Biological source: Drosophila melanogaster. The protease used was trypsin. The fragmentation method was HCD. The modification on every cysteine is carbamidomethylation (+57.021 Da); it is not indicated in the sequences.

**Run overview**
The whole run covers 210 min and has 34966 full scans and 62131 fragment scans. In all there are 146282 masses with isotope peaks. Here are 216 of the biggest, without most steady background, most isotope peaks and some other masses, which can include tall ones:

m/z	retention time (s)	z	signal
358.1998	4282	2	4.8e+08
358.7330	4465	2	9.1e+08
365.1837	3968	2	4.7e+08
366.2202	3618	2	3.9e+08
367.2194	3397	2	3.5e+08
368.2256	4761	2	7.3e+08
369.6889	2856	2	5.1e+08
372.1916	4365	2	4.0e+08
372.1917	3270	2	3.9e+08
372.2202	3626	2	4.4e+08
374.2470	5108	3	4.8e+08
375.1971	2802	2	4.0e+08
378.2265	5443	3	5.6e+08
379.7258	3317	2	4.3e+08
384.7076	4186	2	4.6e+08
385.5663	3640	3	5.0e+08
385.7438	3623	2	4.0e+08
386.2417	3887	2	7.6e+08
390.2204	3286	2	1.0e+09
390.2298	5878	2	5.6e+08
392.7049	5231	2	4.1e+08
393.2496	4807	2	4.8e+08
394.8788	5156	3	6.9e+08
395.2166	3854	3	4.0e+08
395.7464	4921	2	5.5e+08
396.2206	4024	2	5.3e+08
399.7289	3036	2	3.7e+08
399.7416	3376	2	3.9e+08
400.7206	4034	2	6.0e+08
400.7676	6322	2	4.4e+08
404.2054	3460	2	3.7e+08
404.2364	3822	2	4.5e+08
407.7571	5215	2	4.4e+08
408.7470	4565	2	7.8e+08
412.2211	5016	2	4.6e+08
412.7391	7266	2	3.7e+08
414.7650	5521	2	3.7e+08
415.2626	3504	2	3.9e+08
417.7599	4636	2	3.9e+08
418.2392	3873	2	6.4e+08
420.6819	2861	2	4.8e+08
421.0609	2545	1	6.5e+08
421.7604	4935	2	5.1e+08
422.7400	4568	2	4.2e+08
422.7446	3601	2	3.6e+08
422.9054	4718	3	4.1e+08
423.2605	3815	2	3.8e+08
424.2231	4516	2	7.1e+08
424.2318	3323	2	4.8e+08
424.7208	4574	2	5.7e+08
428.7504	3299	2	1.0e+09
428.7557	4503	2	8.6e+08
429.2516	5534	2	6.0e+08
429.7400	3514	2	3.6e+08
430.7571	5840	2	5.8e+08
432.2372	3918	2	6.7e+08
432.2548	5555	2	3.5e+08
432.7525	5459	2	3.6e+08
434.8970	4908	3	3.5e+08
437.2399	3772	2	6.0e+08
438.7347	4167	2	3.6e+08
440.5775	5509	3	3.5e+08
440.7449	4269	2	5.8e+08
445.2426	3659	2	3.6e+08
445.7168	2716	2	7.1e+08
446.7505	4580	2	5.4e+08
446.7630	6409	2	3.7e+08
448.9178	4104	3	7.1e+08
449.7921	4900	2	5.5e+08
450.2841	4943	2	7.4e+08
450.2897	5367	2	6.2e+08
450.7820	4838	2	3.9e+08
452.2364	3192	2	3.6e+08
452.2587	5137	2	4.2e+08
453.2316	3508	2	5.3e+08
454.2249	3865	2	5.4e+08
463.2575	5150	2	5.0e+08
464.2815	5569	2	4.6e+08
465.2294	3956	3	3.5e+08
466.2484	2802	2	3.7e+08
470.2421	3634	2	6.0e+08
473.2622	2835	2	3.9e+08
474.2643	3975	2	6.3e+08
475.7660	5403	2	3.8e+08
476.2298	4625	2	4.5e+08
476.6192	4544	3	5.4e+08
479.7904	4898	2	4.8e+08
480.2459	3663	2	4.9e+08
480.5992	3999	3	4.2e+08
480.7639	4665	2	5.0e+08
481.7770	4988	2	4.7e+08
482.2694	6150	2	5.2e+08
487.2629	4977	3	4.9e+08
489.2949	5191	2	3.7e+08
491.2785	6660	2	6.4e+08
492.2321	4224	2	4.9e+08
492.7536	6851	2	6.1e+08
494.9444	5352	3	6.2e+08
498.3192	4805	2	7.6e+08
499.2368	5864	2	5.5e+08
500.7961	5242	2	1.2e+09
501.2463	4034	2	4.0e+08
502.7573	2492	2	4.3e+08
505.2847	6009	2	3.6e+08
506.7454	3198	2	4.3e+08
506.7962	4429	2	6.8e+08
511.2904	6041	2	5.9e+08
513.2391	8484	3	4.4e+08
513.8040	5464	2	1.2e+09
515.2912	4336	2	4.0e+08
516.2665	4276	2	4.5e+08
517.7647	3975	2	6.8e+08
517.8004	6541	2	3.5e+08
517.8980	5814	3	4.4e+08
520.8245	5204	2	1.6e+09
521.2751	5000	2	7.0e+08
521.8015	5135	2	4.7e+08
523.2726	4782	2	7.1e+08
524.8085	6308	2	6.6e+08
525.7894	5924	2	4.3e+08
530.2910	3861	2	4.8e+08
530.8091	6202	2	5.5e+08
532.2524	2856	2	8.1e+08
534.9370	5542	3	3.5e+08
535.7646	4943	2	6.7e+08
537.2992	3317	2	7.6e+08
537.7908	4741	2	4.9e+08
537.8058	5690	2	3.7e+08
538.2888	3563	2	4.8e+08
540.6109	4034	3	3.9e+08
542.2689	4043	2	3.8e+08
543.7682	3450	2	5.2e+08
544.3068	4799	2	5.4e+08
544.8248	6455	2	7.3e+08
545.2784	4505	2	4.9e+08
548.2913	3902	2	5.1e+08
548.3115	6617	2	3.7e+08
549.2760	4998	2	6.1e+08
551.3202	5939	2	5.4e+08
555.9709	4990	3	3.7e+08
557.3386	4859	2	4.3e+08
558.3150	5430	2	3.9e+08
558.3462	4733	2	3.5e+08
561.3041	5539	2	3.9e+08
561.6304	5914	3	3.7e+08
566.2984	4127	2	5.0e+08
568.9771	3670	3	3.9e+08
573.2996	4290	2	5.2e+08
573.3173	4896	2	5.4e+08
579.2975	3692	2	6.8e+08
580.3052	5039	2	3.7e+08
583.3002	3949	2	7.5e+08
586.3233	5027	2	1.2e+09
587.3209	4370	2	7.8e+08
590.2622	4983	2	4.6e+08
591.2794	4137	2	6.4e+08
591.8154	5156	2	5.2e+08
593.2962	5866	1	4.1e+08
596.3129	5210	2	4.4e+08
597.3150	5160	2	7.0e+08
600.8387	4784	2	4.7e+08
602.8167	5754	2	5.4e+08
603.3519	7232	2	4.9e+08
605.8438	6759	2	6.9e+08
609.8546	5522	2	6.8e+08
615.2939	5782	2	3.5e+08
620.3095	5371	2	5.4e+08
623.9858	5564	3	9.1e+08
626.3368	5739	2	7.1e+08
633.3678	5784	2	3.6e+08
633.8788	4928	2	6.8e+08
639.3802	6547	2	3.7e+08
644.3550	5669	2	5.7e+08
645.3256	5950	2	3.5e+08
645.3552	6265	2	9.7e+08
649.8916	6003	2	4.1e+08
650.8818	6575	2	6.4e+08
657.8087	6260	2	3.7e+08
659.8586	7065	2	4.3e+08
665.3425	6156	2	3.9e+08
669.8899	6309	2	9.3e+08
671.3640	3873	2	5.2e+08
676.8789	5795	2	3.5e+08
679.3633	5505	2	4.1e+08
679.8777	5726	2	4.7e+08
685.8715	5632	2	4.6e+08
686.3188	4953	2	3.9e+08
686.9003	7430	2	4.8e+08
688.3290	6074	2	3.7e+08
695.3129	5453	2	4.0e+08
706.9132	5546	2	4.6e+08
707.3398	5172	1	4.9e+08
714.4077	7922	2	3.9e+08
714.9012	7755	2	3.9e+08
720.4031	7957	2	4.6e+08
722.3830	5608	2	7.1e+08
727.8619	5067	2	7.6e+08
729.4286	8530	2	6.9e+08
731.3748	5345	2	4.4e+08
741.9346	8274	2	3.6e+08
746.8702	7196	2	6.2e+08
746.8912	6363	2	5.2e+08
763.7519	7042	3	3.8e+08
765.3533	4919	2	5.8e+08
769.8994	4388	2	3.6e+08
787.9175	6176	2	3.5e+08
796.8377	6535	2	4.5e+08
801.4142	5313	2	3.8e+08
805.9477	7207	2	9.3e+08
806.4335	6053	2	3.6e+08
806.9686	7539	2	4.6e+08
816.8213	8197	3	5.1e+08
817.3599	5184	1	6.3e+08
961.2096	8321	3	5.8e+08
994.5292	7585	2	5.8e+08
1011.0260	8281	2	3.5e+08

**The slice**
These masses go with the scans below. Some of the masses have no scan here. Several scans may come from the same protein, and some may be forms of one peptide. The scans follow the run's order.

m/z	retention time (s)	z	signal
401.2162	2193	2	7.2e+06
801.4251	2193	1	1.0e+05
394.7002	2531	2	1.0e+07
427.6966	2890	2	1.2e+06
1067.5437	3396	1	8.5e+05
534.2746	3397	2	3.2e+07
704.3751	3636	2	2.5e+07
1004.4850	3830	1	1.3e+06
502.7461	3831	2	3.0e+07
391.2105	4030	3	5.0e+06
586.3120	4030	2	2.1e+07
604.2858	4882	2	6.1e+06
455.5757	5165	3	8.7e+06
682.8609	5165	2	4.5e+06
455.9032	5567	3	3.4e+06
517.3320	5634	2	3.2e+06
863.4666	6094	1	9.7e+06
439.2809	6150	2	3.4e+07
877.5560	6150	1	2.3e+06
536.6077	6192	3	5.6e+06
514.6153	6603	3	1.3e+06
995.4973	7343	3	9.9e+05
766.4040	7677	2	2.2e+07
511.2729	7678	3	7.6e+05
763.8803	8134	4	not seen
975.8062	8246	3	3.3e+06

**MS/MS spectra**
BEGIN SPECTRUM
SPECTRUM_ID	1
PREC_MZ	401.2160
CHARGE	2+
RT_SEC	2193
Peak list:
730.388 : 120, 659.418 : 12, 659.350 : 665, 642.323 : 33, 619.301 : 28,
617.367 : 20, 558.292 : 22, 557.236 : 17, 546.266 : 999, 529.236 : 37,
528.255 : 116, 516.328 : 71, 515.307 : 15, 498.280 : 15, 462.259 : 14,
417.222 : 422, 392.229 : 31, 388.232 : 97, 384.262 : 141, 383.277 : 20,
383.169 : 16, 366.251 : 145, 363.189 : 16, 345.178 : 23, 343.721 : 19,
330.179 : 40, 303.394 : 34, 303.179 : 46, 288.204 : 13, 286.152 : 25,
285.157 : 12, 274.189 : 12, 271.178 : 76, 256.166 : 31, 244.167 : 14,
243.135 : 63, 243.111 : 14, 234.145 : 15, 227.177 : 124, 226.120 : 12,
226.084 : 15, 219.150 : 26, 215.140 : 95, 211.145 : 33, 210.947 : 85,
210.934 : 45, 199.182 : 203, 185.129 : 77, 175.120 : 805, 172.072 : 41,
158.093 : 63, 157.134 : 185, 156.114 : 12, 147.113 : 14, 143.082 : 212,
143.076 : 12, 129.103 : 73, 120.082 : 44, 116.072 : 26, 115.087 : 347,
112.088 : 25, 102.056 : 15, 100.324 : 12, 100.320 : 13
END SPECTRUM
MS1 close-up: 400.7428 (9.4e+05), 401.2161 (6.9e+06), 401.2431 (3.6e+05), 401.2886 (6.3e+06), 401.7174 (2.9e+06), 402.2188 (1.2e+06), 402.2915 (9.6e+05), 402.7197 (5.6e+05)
Sequences that fit:
1. AAIENQR: almost certain
Peak annotations:
- 546.266: y4
- 175.120: y1
- 659.350: y5
- 417.222: y3
- 115.087: a2
- 143.082: b2
- 157.134: internal AI-CO
- 730.388: y6
- 528.255: y4-H2O
- 215.140: internal IE-CO
- 185.129: internal AI
- 243.135: internal IE
- 158.093: y1-NH3
- 303.179: y2
- 330.179: y5++
- 529.236: y4-NH3
- 642.323: y5-NH3
- 256.166: b3
- 286.152: y2-NH3
- 112.088: immonium R-NH3
- 102.056: immonium E
- 243.111: internal NQ

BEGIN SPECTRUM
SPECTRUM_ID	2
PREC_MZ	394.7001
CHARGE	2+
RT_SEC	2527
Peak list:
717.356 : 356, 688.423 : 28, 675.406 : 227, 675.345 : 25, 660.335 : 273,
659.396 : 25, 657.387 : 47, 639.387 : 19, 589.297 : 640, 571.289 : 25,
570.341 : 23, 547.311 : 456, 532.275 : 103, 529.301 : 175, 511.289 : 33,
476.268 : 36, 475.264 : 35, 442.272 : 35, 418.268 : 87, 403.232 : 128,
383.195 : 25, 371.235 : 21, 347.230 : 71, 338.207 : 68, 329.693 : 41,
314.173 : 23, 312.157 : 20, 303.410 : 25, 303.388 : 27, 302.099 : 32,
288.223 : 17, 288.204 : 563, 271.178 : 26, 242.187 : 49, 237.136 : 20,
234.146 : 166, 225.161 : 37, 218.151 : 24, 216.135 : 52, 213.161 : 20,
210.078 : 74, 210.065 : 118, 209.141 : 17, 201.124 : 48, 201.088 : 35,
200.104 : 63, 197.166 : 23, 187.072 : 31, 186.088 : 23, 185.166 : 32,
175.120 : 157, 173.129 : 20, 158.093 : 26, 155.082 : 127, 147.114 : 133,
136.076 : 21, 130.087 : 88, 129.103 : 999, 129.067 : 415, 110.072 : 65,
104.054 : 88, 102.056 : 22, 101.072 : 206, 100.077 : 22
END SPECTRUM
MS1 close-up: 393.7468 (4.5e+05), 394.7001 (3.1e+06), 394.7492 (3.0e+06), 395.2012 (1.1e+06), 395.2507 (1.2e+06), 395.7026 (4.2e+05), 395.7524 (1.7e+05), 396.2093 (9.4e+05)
Sequences that fit:
1. AGAGEDLR: almost certain
Peak annotations:
- 589.297: y5
- 288.204: y2
- 129.067: b2
- 717.356: y7
- 660.335: y6
- 101.072: a2
- 175.120: y1
- 403.232: y3
- 532.275: y4
- 200.104: b3
- 302.099: internal GED
- 187.072: internal GE
- 158.093: y1-NH3
- 271.178: y2-NH3
- 571.289: y5-H2O
- 186.088: internal GAG
- 102.056: immonium E

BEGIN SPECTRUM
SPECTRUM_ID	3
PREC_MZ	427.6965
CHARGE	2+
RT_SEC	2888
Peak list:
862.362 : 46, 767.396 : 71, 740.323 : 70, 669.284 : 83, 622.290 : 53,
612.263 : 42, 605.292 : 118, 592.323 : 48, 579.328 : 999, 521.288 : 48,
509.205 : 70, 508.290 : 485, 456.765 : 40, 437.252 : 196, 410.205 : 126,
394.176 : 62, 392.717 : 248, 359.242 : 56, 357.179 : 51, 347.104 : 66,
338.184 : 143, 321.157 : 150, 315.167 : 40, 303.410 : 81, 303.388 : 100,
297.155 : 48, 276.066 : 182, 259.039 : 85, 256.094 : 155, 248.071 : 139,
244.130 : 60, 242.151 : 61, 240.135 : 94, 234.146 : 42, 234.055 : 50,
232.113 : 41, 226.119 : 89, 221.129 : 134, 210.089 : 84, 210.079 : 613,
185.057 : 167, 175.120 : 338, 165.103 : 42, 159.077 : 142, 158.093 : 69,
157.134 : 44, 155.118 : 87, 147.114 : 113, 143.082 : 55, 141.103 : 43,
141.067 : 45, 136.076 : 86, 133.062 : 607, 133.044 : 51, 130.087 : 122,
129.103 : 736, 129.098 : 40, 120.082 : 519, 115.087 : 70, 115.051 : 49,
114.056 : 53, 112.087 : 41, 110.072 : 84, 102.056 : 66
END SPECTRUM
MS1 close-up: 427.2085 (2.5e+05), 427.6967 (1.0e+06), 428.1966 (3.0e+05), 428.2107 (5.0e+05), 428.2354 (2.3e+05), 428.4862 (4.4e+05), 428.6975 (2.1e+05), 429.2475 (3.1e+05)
Sequences that fit:
1. DCAAVYR: almost certain
Peak annotations:
- 579.328: y5
- 508.290: y4
- 175.120: y1
- 437.252: y3
- 276.066: b2
- 321.157: y2-NH3
- 338.184: y2
- 248.071: a2
- 136.076: immonium Y
- 158.093: y1-NH3
- 347.104: b3
- 242.151: internal AAV
- 133.044: immonium C(cam)
- 112.087: immonium R-NH3

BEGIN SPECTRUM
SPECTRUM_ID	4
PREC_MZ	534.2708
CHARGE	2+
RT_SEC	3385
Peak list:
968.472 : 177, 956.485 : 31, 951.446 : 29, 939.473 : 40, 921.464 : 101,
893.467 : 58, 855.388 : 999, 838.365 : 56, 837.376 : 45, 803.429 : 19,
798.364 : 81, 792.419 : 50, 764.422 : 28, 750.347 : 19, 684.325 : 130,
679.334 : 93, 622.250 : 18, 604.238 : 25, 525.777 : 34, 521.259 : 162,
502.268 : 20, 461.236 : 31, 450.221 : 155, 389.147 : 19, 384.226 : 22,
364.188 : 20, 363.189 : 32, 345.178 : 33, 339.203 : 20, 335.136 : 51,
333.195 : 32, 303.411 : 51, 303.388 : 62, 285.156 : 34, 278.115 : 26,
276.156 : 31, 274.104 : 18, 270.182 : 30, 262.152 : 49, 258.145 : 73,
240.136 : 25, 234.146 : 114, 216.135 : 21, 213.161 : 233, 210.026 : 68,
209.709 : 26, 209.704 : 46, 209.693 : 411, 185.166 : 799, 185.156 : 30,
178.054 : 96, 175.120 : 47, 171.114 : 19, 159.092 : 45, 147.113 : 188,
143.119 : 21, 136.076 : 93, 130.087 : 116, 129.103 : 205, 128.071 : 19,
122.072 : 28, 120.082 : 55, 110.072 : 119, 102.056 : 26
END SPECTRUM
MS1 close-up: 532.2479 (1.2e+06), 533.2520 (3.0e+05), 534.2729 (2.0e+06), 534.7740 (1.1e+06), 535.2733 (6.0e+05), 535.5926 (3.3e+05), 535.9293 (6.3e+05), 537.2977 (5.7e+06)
Sequences that fit:
1. VLGNYASESK: highly likely
Peak annotations:
- 855.388: y8
- 185.166: a2
- 213.161: b2
- 129.103: y1-H2O
- 147.113: y1
- 968.472: y9
- 521.259: y5
- 450.221: y4
- 684.325: y6
- 130.087: y1-NH3
- 234.146: y2
- 136.076: immonium Y
- 798.364: y7
- 838.365: y8-NH3
- 335.136: internal GNY
- 837.376: y8-H2O
- 285.156: internal LGN
- 345.178: y3-H2O
- 363.189: y3
- 270.182: b3
- 951.446: y9-NH3
- 278.115: internal NY
- 102.056: immonium E
- 384.226: b4
- 216.135: y2-H2O
- 143.119: internal LG-CO
- 171.114: internal LG

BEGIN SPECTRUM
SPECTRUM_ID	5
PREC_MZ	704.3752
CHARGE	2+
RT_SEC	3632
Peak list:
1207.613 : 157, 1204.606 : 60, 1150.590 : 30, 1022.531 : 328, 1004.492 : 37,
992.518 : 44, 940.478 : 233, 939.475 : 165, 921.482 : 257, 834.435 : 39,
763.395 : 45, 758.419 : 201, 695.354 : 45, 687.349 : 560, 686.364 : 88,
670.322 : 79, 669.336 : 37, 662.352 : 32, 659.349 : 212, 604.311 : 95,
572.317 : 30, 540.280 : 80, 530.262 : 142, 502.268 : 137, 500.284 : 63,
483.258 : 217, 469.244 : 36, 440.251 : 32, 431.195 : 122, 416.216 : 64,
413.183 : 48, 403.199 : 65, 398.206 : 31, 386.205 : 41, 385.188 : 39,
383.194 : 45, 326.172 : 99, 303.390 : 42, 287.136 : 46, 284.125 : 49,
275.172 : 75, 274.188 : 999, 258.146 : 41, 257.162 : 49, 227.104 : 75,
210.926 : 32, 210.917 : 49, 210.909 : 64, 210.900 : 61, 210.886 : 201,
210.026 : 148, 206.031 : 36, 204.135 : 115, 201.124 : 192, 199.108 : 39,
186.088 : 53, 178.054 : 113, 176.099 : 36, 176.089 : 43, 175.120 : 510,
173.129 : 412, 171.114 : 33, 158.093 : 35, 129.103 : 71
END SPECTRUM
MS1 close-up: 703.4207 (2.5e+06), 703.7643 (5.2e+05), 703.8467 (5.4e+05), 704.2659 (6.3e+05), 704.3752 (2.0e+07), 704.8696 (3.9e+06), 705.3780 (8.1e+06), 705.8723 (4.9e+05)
Sequences that fit:
1. SLGQTYVSRPDGK: highly likely
Peak annotations:
- 173.129: a2
- 1022.531: y9
- 921.482: y8
- 659.349: y6
- 758.419: y7
- 201.124: b2
- 1207.613: y11
- 204.135: y2
- 604.311: y11++
- 129.103: y1-H2O
- 416.216: y4
- 1204.606: b11
- 287.136: internal GQT
- 992.518: b9
- 258.146: b3
- 386.205: b4
- 469.244: b5-H2O
- 398.206: y4-H2O
- 572.317: y5
- 1150.590: y10

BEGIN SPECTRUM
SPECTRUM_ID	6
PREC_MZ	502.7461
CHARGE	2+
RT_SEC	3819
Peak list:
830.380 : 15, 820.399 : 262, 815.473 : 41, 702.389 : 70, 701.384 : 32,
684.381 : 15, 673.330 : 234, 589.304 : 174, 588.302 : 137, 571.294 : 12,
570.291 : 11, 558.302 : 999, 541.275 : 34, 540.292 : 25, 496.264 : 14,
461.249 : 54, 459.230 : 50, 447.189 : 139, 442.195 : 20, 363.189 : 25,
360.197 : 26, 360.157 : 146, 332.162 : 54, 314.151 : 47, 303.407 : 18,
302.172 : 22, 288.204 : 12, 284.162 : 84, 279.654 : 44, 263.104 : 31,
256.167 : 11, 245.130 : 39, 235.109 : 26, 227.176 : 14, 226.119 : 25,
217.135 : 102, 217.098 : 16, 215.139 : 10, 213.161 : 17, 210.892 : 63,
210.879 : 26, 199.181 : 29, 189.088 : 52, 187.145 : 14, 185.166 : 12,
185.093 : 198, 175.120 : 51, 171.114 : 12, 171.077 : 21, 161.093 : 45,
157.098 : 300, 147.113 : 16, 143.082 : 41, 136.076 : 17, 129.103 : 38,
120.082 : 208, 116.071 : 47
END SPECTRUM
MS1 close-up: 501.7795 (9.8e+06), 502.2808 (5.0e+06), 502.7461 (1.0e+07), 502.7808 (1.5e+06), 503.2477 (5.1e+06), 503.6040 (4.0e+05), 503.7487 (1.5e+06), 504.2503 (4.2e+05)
Sequences that fit:
1. SPFDPTGQR: almost certain
Peak annotations:
- 558.302: y5
- 157.098: a2
- 820.399: y7
- 673.330: y6
- 120.082: immonium F
- 185.093: b2
- 360.157: internal PFD
- 447.189: b4
- 217.135: internal PF-CO
- 332.162: b3
- 461.249: y4
- 175.120: y1
- 459.230: y8++
- 314.151: b3-H2O
- 279.654: y5++
- 245.130: internal PF
- 541.275: y5-NH3
- 263.104: internal FD
- 235.109: internal FD-CO
- 360.197: y3
- 540.292: y5-H2O
Probably mixed in: STILPQTDK/2 at m/z 501.78, with y1 147.113, b2 189.088, b3 302.172, y3 363.189, y5 588.302, y6 701.384

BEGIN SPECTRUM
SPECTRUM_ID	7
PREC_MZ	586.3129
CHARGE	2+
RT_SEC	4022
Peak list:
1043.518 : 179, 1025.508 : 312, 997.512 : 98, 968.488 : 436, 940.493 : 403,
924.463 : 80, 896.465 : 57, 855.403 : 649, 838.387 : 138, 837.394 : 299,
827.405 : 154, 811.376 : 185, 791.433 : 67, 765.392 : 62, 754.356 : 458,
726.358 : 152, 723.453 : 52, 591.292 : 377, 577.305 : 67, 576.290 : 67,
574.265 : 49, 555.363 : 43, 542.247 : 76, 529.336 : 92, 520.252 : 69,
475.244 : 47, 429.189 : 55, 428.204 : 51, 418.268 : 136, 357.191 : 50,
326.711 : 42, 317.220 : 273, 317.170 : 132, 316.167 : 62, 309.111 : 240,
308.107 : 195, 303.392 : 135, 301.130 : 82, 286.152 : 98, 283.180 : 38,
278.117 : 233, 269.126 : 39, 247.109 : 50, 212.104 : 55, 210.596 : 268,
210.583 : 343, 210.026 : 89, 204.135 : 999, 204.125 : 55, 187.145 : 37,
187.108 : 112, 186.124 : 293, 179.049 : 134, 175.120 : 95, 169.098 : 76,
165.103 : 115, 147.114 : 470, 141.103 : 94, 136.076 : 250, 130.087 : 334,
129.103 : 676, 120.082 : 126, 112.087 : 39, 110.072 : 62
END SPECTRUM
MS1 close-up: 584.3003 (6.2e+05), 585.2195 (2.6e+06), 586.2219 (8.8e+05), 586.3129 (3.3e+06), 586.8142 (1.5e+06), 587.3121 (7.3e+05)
Sequences that fit:
1. RAEYAYTLGK: almost certain
Peak annotations:
- 204.135: y2
- 129.103: y1-H2O
- 855.403: b7
- 147.114: y1
- 754.356: b6
- 968.488: b8
- 940.493: a8
- 591.292: b5
- 130.087: y1-NH3
- 1025.508: b9
- 837.394: b7-H2O
- 186.124: y2-H2O
- 317.220: y3
- 136.076: immonium Y
- 827.405: a7
- 726.358: a6
- 418.268: y4
- 187.108: y2-NH3
- 997.512: y9-H2O
- 520.252: b4
- 577.305: precursor-H2O++
- 428.204: b7++
- 357.191: b3
- 574.265: b5-NH3
- 112.087: immonium R-NH3

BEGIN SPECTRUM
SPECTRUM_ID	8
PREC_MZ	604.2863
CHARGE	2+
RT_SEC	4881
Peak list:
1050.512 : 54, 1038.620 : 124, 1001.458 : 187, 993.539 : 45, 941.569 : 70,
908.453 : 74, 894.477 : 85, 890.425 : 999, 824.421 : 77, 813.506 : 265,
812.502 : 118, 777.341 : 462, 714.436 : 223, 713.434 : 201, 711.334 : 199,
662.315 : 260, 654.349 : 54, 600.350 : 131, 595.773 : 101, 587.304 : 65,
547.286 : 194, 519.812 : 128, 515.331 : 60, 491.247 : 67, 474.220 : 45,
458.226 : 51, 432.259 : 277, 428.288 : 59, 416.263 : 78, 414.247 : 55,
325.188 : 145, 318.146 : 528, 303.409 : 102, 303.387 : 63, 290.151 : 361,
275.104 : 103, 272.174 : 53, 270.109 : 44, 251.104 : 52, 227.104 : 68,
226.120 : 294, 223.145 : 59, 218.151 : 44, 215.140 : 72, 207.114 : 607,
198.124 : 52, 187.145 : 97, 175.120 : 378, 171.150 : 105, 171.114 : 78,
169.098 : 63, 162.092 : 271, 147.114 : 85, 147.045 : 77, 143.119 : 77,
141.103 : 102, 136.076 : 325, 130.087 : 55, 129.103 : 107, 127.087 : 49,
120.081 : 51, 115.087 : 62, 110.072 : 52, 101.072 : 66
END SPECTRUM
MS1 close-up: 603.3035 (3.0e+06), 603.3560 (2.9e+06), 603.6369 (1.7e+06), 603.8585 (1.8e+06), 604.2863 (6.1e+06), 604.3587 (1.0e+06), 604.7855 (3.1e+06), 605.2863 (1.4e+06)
Sequences that fit:
1. DSPDDYVAIGR: highly likely
Peak annotations:
- 890.425: y8-H2O
- 175.120: y1
- 136.076: immonium Y
- 595.773: precursor-NH3++
- 416.263: y4
- 908.453: y8
- 515.331: y5

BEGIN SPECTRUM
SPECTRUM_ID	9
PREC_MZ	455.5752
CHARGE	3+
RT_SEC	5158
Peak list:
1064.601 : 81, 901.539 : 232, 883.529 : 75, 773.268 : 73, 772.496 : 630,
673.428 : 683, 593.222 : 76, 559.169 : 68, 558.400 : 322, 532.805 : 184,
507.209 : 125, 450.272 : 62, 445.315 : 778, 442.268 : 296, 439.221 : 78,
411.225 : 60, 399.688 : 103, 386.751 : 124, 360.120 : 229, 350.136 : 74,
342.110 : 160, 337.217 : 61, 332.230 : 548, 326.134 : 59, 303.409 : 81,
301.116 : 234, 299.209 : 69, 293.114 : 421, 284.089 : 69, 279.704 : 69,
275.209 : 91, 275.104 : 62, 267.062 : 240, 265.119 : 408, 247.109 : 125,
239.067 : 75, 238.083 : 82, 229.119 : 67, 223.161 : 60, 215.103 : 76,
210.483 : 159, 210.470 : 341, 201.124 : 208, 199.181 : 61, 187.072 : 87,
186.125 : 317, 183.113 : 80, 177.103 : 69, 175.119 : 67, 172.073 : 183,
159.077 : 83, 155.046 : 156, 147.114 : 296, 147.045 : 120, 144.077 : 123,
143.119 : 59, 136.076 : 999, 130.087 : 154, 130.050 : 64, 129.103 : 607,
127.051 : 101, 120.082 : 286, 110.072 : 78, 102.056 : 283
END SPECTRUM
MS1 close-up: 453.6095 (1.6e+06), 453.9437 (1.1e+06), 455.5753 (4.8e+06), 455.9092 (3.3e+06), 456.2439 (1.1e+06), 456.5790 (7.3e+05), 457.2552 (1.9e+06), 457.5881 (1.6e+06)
Sequences that fit:
1. NGEYEVDILGKK: almost certain
Peak annotations:
- 136.076: immonium Y
- 445.315: y4
- 673.428: y6
- 772.496: y7
- 129.103: y1-H2O
- 332.230: y3
- 293.114: internal EY
- 265.119: internal EY-CO
- 558.400: y5
- 186.125: internal GK
- 147.114: y1
- 442.268: y8-H2O++
- 102.056: immonium E
- 301.116: b3
- 901.539: y8
- 201.124: internal EV-CO
- 532.805: y9++
- 172.073: b2
- 155.046: b2-NH3
- 130.087: y1-NH3
- 507.209: internal YEVD
- 386.751: y7++
- 144.077: a2
- 275.209: y2
- 187.072: internal GE
- 159.077: internal GE-CO
- 1064.601: y9
- 215.103: internal VD
- 593.222: b5
- 883.529: y8-H2O
- 350.136: internal GEY
- 279.704: y5++
- 299.209: internal LGK
- 284.089: b3-NH3
- 229.119: internal EV
- 275.104: internal EY-H2O
- 337.217: y6++
- 223.161: y4++

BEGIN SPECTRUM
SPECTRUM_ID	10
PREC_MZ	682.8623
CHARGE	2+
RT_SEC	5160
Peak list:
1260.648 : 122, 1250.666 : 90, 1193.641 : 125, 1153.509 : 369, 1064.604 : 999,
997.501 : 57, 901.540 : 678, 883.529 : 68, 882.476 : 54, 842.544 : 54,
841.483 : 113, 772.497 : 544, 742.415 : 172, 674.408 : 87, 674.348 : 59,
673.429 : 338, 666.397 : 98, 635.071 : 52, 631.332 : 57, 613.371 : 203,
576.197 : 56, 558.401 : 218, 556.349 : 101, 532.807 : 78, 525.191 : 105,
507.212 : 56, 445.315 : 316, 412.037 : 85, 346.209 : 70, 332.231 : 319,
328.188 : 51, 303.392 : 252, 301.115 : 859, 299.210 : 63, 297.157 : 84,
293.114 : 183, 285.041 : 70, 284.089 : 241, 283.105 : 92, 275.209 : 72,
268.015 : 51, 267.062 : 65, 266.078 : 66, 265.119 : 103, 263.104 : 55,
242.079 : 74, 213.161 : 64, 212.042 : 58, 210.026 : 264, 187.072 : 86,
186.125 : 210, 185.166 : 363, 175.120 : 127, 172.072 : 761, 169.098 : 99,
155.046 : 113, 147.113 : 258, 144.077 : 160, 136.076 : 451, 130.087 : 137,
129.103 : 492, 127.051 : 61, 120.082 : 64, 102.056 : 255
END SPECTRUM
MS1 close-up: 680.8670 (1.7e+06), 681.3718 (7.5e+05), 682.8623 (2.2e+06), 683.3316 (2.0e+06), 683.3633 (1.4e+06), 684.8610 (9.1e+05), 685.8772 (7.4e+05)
Same neutral mass as scan 9, in a different charge state and at about the same time. The peaks in common include that scan's y3, y4, y5, y6, y7, y8, y9 and y9++.
Sequences that fit:
1. NGEYEVDILGKK: almost certain
Peak annotations:
- 1064.604: y9
- 301.115: b3
- 172.072: b2
- 901.540: y8
- 772.497: y7
- 129.103: y1-H2O
- 136.076: immonium Y
- 673.429: y6
- 332.231: y3
- 445.315: y4
- 147.113: y1
- 102.056: immonium E
- 284.089: b3-NH3
- 558.401: y5
- 186.125: internal GK
- 293.114: internal EY
- 144.077: a2
- 130.087: y1-NH3
- 1193.641: y10
- 155.046: b2-NH3
- 265.119: internal EY-CO
- 283.105: b3-H2O
- 1250.666: y11
- 187.072: internal GE
- 532.807: y9++
- 275.209: y2
- 883.529: y8-H2O
- 299.210: internal LGK
- 674.348: precursor-NH3++
- 507.212: internal YEVD
- 576.197: b5-NH3
- 328.188: internal VDI

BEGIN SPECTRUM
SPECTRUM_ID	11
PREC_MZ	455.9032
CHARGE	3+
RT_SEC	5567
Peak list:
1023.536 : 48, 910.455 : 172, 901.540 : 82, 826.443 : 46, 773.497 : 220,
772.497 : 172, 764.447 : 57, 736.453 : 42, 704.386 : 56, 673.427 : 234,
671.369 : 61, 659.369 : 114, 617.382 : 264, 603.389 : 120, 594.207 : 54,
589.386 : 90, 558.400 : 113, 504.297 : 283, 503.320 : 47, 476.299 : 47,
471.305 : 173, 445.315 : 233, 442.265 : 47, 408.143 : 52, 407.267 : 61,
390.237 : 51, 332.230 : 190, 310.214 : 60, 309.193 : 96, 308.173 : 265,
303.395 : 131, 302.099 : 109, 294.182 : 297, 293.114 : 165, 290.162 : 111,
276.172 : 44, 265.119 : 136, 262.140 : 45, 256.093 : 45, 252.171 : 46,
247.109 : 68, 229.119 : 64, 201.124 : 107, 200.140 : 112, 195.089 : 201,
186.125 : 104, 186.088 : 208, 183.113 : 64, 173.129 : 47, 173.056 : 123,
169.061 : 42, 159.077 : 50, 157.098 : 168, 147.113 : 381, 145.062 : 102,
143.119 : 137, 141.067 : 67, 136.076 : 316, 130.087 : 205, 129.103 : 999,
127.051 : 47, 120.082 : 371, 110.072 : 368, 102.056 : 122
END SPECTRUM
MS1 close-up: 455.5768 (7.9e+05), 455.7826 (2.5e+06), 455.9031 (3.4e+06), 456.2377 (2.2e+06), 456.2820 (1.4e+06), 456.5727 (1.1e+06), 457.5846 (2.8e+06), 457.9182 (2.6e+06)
Relative to scan 10, this peptide measures about 0.98 Da heavier. The peaks in common include that scan's y1, y3, y4, y5, y6, y7 and y8. Shifted by that mass: that scan's b2 to 173.056, b3 to 302.099.
Sequences that fit:
1. N[Deamidated]GEYEVDILGKK: almost certain
Peak annotations:
- 129.103: y1-H2O
- 147.113: y1
- 136.076: immonium Y
- 673.427: y6
- 445.315: y4
- 130.087: y1-NH3
- 332.230: y3
- 772.497: y7
- 173.056: b2
- 102.056: immonium E
- 558.400: y5
- 302.099: b3
- 145.062: a2
- 901.540: y8
- 594.207: b5
- 442.265: y8-H2O++

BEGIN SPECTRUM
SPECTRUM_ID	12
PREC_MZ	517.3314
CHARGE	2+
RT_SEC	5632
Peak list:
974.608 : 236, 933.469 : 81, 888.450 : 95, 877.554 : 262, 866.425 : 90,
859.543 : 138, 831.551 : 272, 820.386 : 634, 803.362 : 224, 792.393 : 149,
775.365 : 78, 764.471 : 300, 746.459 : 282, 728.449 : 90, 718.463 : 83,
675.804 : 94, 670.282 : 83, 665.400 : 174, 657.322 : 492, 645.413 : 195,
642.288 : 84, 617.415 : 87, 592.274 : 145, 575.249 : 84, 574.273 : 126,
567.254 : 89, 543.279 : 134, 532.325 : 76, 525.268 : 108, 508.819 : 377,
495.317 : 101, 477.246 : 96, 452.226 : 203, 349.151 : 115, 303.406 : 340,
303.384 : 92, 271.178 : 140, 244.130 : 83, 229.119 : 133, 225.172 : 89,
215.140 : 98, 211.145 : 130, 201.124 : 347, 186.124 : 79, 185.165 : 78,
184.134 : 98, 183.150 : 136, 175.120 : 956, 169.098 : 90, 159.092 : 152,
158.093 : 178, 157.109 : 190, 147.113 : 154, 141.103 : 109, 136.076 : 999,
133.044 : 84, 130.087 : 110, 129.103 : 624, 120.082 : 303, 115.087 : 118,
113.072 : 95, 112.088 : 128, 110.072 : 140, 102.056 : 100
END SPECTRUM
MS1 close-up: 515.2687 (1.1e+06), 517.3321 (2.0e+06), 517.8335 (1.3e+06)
Sequences that fit:
1. RLVYLTLR: almost certain
Peak annotations:
- 136.076: immonium Y
- 175.120: y1
- 508.819: precursor-NH3++
- 764.471: y6
- 746.459: b6
- 831.551: a7
- 877.554: y7
- 645.413: b5
- 157.109: y1-H2O
- 158.093: y1-NH3
- 665.400: y5
- 271.178: y2-NH3
- 859.543: b7
- 112.088: immonium R-NH3
- 728.449: b6-H2O
- 617.415: a5
- 718.463: a6
- 532.325: b4

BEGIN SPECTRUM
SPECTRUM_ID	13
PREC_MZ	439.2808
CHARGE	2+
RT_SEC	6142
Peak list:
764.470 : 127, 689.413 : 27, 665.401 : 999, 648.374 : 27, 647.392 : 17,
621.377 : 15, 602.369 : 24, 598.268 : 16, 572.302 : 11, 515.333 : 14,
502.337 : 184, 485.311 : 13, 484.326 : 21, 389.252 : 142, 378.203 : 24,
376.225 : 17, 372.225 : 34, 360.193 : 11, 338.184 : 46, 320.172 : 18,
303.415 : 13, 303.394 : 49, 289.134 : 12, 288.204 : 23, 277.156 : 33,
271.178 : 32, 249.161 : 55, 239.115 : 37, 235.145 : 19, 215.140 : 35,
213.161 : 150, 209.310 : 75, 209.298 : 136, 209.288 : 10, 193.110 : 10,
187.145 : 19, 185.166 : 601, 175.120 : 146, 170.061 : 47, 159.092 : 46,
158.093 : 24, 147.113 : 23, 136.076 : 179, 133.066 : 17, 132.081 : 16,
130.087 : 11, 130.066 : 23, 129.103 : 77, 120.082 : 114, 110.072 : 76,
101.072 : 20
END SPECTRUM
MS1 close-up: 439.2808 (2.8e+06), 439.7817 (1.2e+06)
Relative to scan 12, the neutral mass is about 156.10 Da lighter. The peaks in common include scan 12's y1, y5 and y6. Moved by the same mass: scan 12's b4 to 376.225 (b3 here).
Sequences that fit:
1. LVYLTLR: almost certain
Peak annotations:
- 665.401: y5
- 185.166: a2
- 502.337: y4
- 136.076: immonium Y
- 213.161: b2
- 175.120: y1
- 389.252: y3
- 764.470: y6
- 249.161: internal YL-CO
- 215.140: internal LT
- 372.225: y3-NH3
- 277.156: internal YL
- 271.178: y2-NH3
- 648.374: y5-NH3
- 378.203: internal YLT
- 158.093: y1-NH3
- 288.204: y2
- 484.326: y4-H2O
- 187.145: internal LT-CO
- 647.392: y5-H2O
- 376.225: b3
- 485.311: y4-NH3
- 360.193: internal YLT-H2O

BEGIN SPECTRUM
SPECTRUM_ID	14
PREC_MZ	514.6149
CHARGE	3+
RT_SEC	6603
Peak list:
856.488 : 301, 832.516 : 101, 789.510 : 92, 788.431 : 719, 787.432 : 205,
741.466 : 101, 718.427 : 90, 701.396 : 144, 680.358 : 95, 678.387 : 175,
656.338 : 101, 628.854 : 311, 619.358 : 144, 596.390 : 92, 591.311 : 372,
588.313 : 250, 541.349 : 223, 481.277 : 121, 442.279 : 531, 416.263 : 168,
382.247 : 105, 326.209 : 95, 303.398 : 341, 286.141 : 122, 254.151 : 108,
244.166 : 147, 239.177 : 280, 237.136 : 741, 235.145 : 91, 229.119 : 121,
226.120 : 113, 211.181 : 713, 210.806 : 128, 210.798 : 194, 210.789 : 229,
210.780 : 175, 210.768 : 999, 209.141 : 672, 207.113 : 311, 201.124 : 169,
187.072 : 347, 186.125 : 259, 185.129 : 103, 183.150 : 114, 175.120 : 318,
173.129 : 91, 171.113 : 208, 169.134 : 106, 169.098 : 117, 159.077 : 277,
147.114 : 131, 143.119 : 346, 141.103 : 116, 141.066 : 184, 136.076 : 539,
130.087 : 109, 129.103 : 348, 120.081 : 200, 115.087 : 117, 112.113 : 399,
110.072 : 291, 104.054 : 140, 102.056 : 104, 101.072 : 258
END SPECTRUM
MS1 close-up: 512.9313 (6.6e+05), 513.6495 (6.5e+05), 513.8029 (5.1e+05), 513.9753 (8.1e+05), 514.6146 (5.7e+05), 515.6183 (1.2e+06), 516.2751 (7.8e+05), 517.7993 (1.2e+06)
Sequences that fit:
1. GEVVDRVPVWVMR: almost certain
Peak annotations:
- 591.311: y4
- 187.072: b2
- 175.120: y1
- 628.854: y10++
- 159.077: a2
- 787.432: y6
- 678.387: y11++
- 104.054: immonium M
- 286.141: b3
- 102.056: immonium E
- 656.338: b6

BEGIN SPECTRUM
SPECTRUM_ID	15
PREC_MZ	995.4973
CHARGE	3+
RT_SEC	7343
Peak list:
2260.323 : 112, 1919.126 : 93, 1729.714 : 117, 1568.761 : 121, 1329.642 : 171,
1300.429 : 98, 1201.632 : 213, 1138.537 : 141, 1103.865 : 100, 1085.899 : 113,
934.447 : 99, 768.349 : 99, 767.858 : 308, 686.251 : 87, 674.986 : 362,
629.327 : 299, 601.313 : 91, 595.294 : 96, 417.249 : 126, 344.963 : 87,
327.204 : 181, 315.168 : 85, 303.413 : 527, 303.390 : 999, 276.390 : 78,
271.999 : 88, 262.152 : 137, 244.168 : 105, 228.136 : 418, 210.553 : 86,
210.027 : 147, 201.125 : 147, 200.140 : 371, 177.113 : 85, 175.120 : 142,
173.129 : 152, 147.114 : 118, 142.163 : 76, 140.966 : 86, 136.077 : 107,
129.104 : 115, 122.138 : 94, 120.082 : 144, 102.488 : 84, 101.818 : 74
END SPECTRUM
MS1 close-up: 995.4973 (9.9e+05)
Sequences that fit:
1. NLVGPNITLQGNLDPQDMYRDPDELR picked at isotope +1: more likely than not
2. NLVGPN[Deamidated]ITLQGNLDPQDMYRDPDELR: less likely
Either deamidation, or the instrument picked a heavier isotope.
Peak annotations, taking the likeliest candidate:
- 228.136: b2
- 200.140: a2
- 767.858: y12++
- 629.327: y5
- 327.204: b3
- 175.120: y1
- 1138.537: y19++
- 417.249: y3
- 136.077: immonium Y
- 315.168: y5++

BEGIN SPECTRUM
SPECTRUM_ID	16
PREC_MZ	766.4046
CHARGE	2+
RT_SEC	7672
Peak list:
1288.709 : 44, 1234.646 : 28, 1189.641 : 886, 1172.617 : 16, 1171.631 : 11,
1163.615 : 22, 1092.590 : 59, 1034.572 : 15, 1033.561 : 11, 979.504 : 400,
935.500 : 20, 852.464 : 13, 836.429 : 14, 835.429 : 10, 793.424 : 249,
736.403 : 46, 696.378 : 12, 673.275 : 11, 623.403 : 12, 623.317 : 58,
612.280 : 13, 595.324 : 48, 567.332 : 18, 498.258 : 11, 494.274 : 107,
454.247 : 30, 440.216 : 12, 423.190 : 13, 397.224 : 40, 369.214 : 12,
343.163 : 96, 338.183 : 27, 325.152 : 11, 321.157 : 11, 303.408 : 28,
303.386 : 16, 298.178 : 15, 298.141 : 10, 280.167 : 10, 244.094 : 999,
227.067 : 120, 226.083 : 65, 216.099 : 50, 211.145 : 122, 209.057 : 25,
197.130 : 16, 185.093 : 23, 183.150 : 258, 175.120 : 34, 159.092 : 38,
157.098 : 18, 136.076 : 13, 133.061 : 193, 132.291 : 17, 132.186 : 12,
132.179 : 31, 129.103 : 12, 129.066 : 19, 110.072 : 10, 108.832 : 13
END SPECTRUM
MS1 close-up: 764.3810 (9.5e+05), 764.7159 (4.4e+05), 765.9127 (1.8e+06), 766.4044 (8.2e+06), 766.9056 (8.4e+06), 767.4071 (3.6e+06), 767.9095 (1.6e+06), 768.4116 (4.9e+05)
Sequences that fit:
1. DQVPIWGLEGVYR: almost certain
Peak annotations:
- 244.094: b2
- 1189.641: y10
- 979.504: y8
- 183.150: internal PI-CO
- 793.424: y7
- 211.145: internal PI
- 227.067: b2-NH3
- 494.274: y4
- 343.163: b3
- 226.083: b2-H2O
- 1092.590: y9
- 623.317: y5
- 216.099: a2
- 595.324: y10++
- 736.403: y6
- 1288.709: y11
- 397.224: internal PIW
- 159.092: immonium W
- 175.120: y1
- 454.247: internal PIWG
- 338.183: y2
- 157.098: internal GV
- 567.332: internal PIWGL
- 1172.617: y10-NH3
- 197.130: internal VP
- 423.190: b4-NH3
- 136.076: immonium Y
- 440.216: b4
- 696.378: internal PIWGLE
- 129.103: internal GV-CO
- 325.152: b3-H2O
- 1171.631: y10-H2O
- 321.157: y2-NH3
Probably mixed in: SPIAEVVMVDTLEK/2 at m/z 765.91, with b2 185.093, b3 298.178, b4 369.214, b5 498.258, y7 835.429, y9 1033.561

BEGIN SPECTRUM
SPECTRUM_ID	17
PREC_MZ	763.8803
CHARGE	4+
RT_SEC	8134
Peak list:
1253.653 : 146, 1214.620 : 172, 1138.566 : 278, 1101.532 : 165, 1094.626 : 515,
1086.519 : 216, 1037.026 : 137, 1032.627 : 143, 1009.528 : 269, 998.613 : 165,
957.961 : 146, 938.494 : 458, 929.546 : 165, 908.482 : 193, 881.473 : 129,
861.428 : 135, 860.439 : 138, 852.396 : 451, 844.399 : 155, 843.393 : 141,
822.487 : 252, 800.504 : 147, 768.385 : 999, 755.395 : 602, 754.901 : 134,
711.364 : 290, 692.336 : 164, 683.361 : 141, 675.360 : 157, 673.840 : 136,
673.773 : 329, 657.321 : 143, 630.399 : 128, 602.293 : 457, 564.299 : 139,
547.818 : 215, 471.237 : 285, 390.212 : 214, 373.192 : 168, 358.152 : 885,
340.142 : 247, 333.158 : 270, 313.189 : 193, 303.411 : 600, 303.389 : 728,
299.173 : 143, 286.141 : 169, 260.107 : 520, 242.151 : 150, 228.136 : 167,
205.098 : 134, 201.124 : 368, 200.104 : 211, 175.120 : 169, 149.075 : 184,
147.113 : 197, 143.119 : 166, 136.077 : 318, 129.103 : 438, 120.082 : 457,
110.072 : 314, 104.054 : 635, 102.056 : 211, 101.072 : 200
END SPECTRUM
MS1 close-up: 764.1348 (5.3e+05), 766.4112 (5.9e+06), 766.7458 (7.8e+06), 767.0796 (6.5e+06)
Sequences that fit:
1. GYHLWSFDLRPDDTPLEAGLGFTCRK picked at isotope +1: highly likely
Peak annotations:
- 768.385: y6
- 358.152: b3
- 938.494: y8
- 120.082: immonium F
- 852.396: b14++
- 129.103: y1-H2O
- 136.077: immonium Y
- 110.072: immonium H
- 711.364: y5
- 471.237: b4
- 1138.566: y10
- 1009.528: y9
- 340.142: b3-H2O
- 102.056: immonium E
- 147.113: y1
- 228.136: internal GLG
- 1101.532: b9-H2O
- 242.151: internal AGL
- 657.321: b5
- 299.173: internal AGLG
- 843.393: b14-H2O++
- 564.299: y4
- 881.473: y7

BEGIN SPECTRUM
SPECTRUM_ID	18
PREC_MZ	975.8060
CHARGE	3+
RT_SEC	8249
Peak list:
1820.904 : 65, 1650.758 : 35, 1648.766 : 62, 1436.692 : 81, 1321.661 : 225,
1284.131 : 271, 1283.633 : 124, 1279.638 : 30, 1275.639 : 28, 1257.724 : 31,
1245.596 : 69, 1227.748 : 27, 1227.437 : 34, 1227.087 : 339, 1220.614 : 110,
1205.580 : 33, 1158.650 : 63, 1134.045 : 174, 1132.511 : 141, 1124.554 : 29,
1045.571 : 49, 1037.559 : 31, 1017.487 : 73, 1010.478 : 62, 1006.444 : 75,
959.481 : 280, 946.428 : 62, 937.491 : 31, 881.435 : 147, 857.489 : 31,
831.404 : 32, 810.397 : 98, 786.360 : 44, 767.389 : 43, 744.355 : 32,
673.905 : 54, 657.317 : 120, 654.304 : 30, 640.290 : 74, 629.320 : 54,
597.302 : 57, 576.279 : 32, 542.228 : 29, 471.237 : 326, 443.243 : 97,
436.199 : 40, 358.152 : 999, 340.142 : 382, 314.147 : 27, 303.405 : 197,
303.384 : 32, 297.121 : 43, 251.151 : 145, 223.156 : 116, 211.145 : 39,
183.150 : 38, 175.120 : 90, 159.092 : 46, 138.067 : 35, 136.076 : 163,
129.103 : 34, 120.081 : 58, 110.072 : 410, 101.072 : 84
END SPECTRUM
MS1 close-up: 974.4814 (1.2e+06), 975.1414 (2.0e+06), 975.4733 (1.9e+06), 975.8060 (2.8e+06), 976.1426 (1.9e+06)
Sequences that fit:
1. GYHLWSFDLRPDDTPLEAGLGFTCR picked at isotope +2: almost certain
Peak annotations:
- 358.152: b3
- 110.072: immonium H
- 340.142: b3-H2O
- 1227.087: y21++
- 471.237: b4
- 959.481: y17++
- 1284.131: y22++ iso1
- 1321.661: y12
- 1134.045: y20++
- 136.076: immonium Y
- 881.435: y8
- 251.151: internal HL
- 1283.633: y22++
- 657.317: b5
- 223.156: internal HL-CO
- 1220.614: y11
- 810.397: y7
- 443.243: a4
- 175.120: y1
- 1436.692: y13
- 1006.444: b8
- 640.290: y5
- 1010.478: y9
- 1648.766: y15
- 120.081: immonium F
- 629.320: b10-H2O++
- 159.092: immonium W
- 436.199: y3
- 211.145: internal PL
- 183.150: internal PL-CO
- 744.355: b6
- 1275.639: b10

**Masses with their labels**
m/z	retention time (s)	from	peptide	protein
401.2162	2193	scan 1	AAIENQR	FI21471p1 (T2FFP0)
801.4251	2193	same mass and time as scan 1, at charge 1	AAIENQR	FI21471p1 (T2FFP0)
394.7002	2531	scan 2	AGAGEDLR	FI21471p1 (T2FFP0)
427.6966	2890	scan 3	DCAAVYR	FI21471p1 (T2FFP0)
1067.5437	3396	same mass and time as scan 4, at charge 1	VLGNYASESK	FI21471p1 (T2FFP0)
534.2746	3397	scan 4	VLGNYASESK	FI21471p1 (T2FFP0)
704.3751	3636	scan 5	SLGQTYVSRPDGK	FI21471p1 (T2FFP0)
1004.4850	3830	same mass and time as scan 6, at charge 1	SPFDPTGQR	FI21471p1 (T2FFP0)
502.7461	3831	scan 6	SPFDPTGQR	FI21471p1 (T2FFP0)
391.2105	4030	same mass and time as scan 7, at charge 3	RAEYAYTLGK	FI21471p1 (T2FFP0)
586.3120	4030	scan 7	RAEYAYTLGK	FI21471p1 (T2FFP0)
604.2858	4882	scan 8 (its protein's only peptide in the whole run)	DSPDDYVAIGR	Tsp42Ek (rests on one peptide)
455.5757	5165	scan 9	NGEYEVDILGKK	FI21471p1 (T2FFP0)
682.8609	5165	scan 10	NGEYEVDILGKK	FI21471p1 (T2FFP0)
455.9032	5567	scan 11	N[Deamidated]GEYEVDILGKK	FI21471p1 (T2FFP0)
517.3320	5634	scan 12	RLVYLTLR	FI21471p1 (T2FFP0)
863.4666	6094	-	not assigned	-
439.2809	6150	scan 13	LVYLTLR	FI21471p1 (T2FFP0)
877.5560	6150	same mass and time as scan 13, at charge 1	LVYLTLR	FI21471p1 (T2FFP0)
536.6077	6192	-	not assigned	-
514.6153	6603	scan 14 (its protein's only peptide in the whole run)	GEVVDRVPVWVMR	Urod (rests on one peptide)
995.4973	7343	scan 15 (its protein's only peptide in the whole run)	NLVGPNITLQGNLDPQDMYRDPDELR picked at isotope +1 (uncertain)	Urod (rests on one peptide)
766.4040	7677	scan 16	DQVPIWGLEGVYR	FI21471p1 (T2FFP0)
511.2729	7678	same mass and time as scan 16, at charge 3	DQVPIWGLEGVYR	FI21471p1 (T2FFP0)
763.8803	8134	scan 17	GYHLWSFDLRPDDTPLEAGLGFTCRK picked at isotope +1	FI21471p1 (T2FFP0)
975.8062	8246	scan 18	GYHLWSFDLRPDDTPLEAGLGFTCR picked at isotope +2	FI21471p1 (T2FFP0)

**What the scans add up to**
- Scans 1, 2, 3, 4, 5, 6, 7, 9, 10, 11, 12, 13, 16, 17 and 18: 13 peptides of FI21471p1 (CG6385-RA, T2FFP0). These scans cover residues 725-731, 736-743, 758-783, 792-798, 805-825, 835-857, 866-877 and 886-904 of its 907 residues.
- Scans 14 and 15: 2 peptides of Uroporphyrinogen decarboxylase (Urod, Q9V595). These scans cover residues 21-33 and 288-313 of its 356 residues.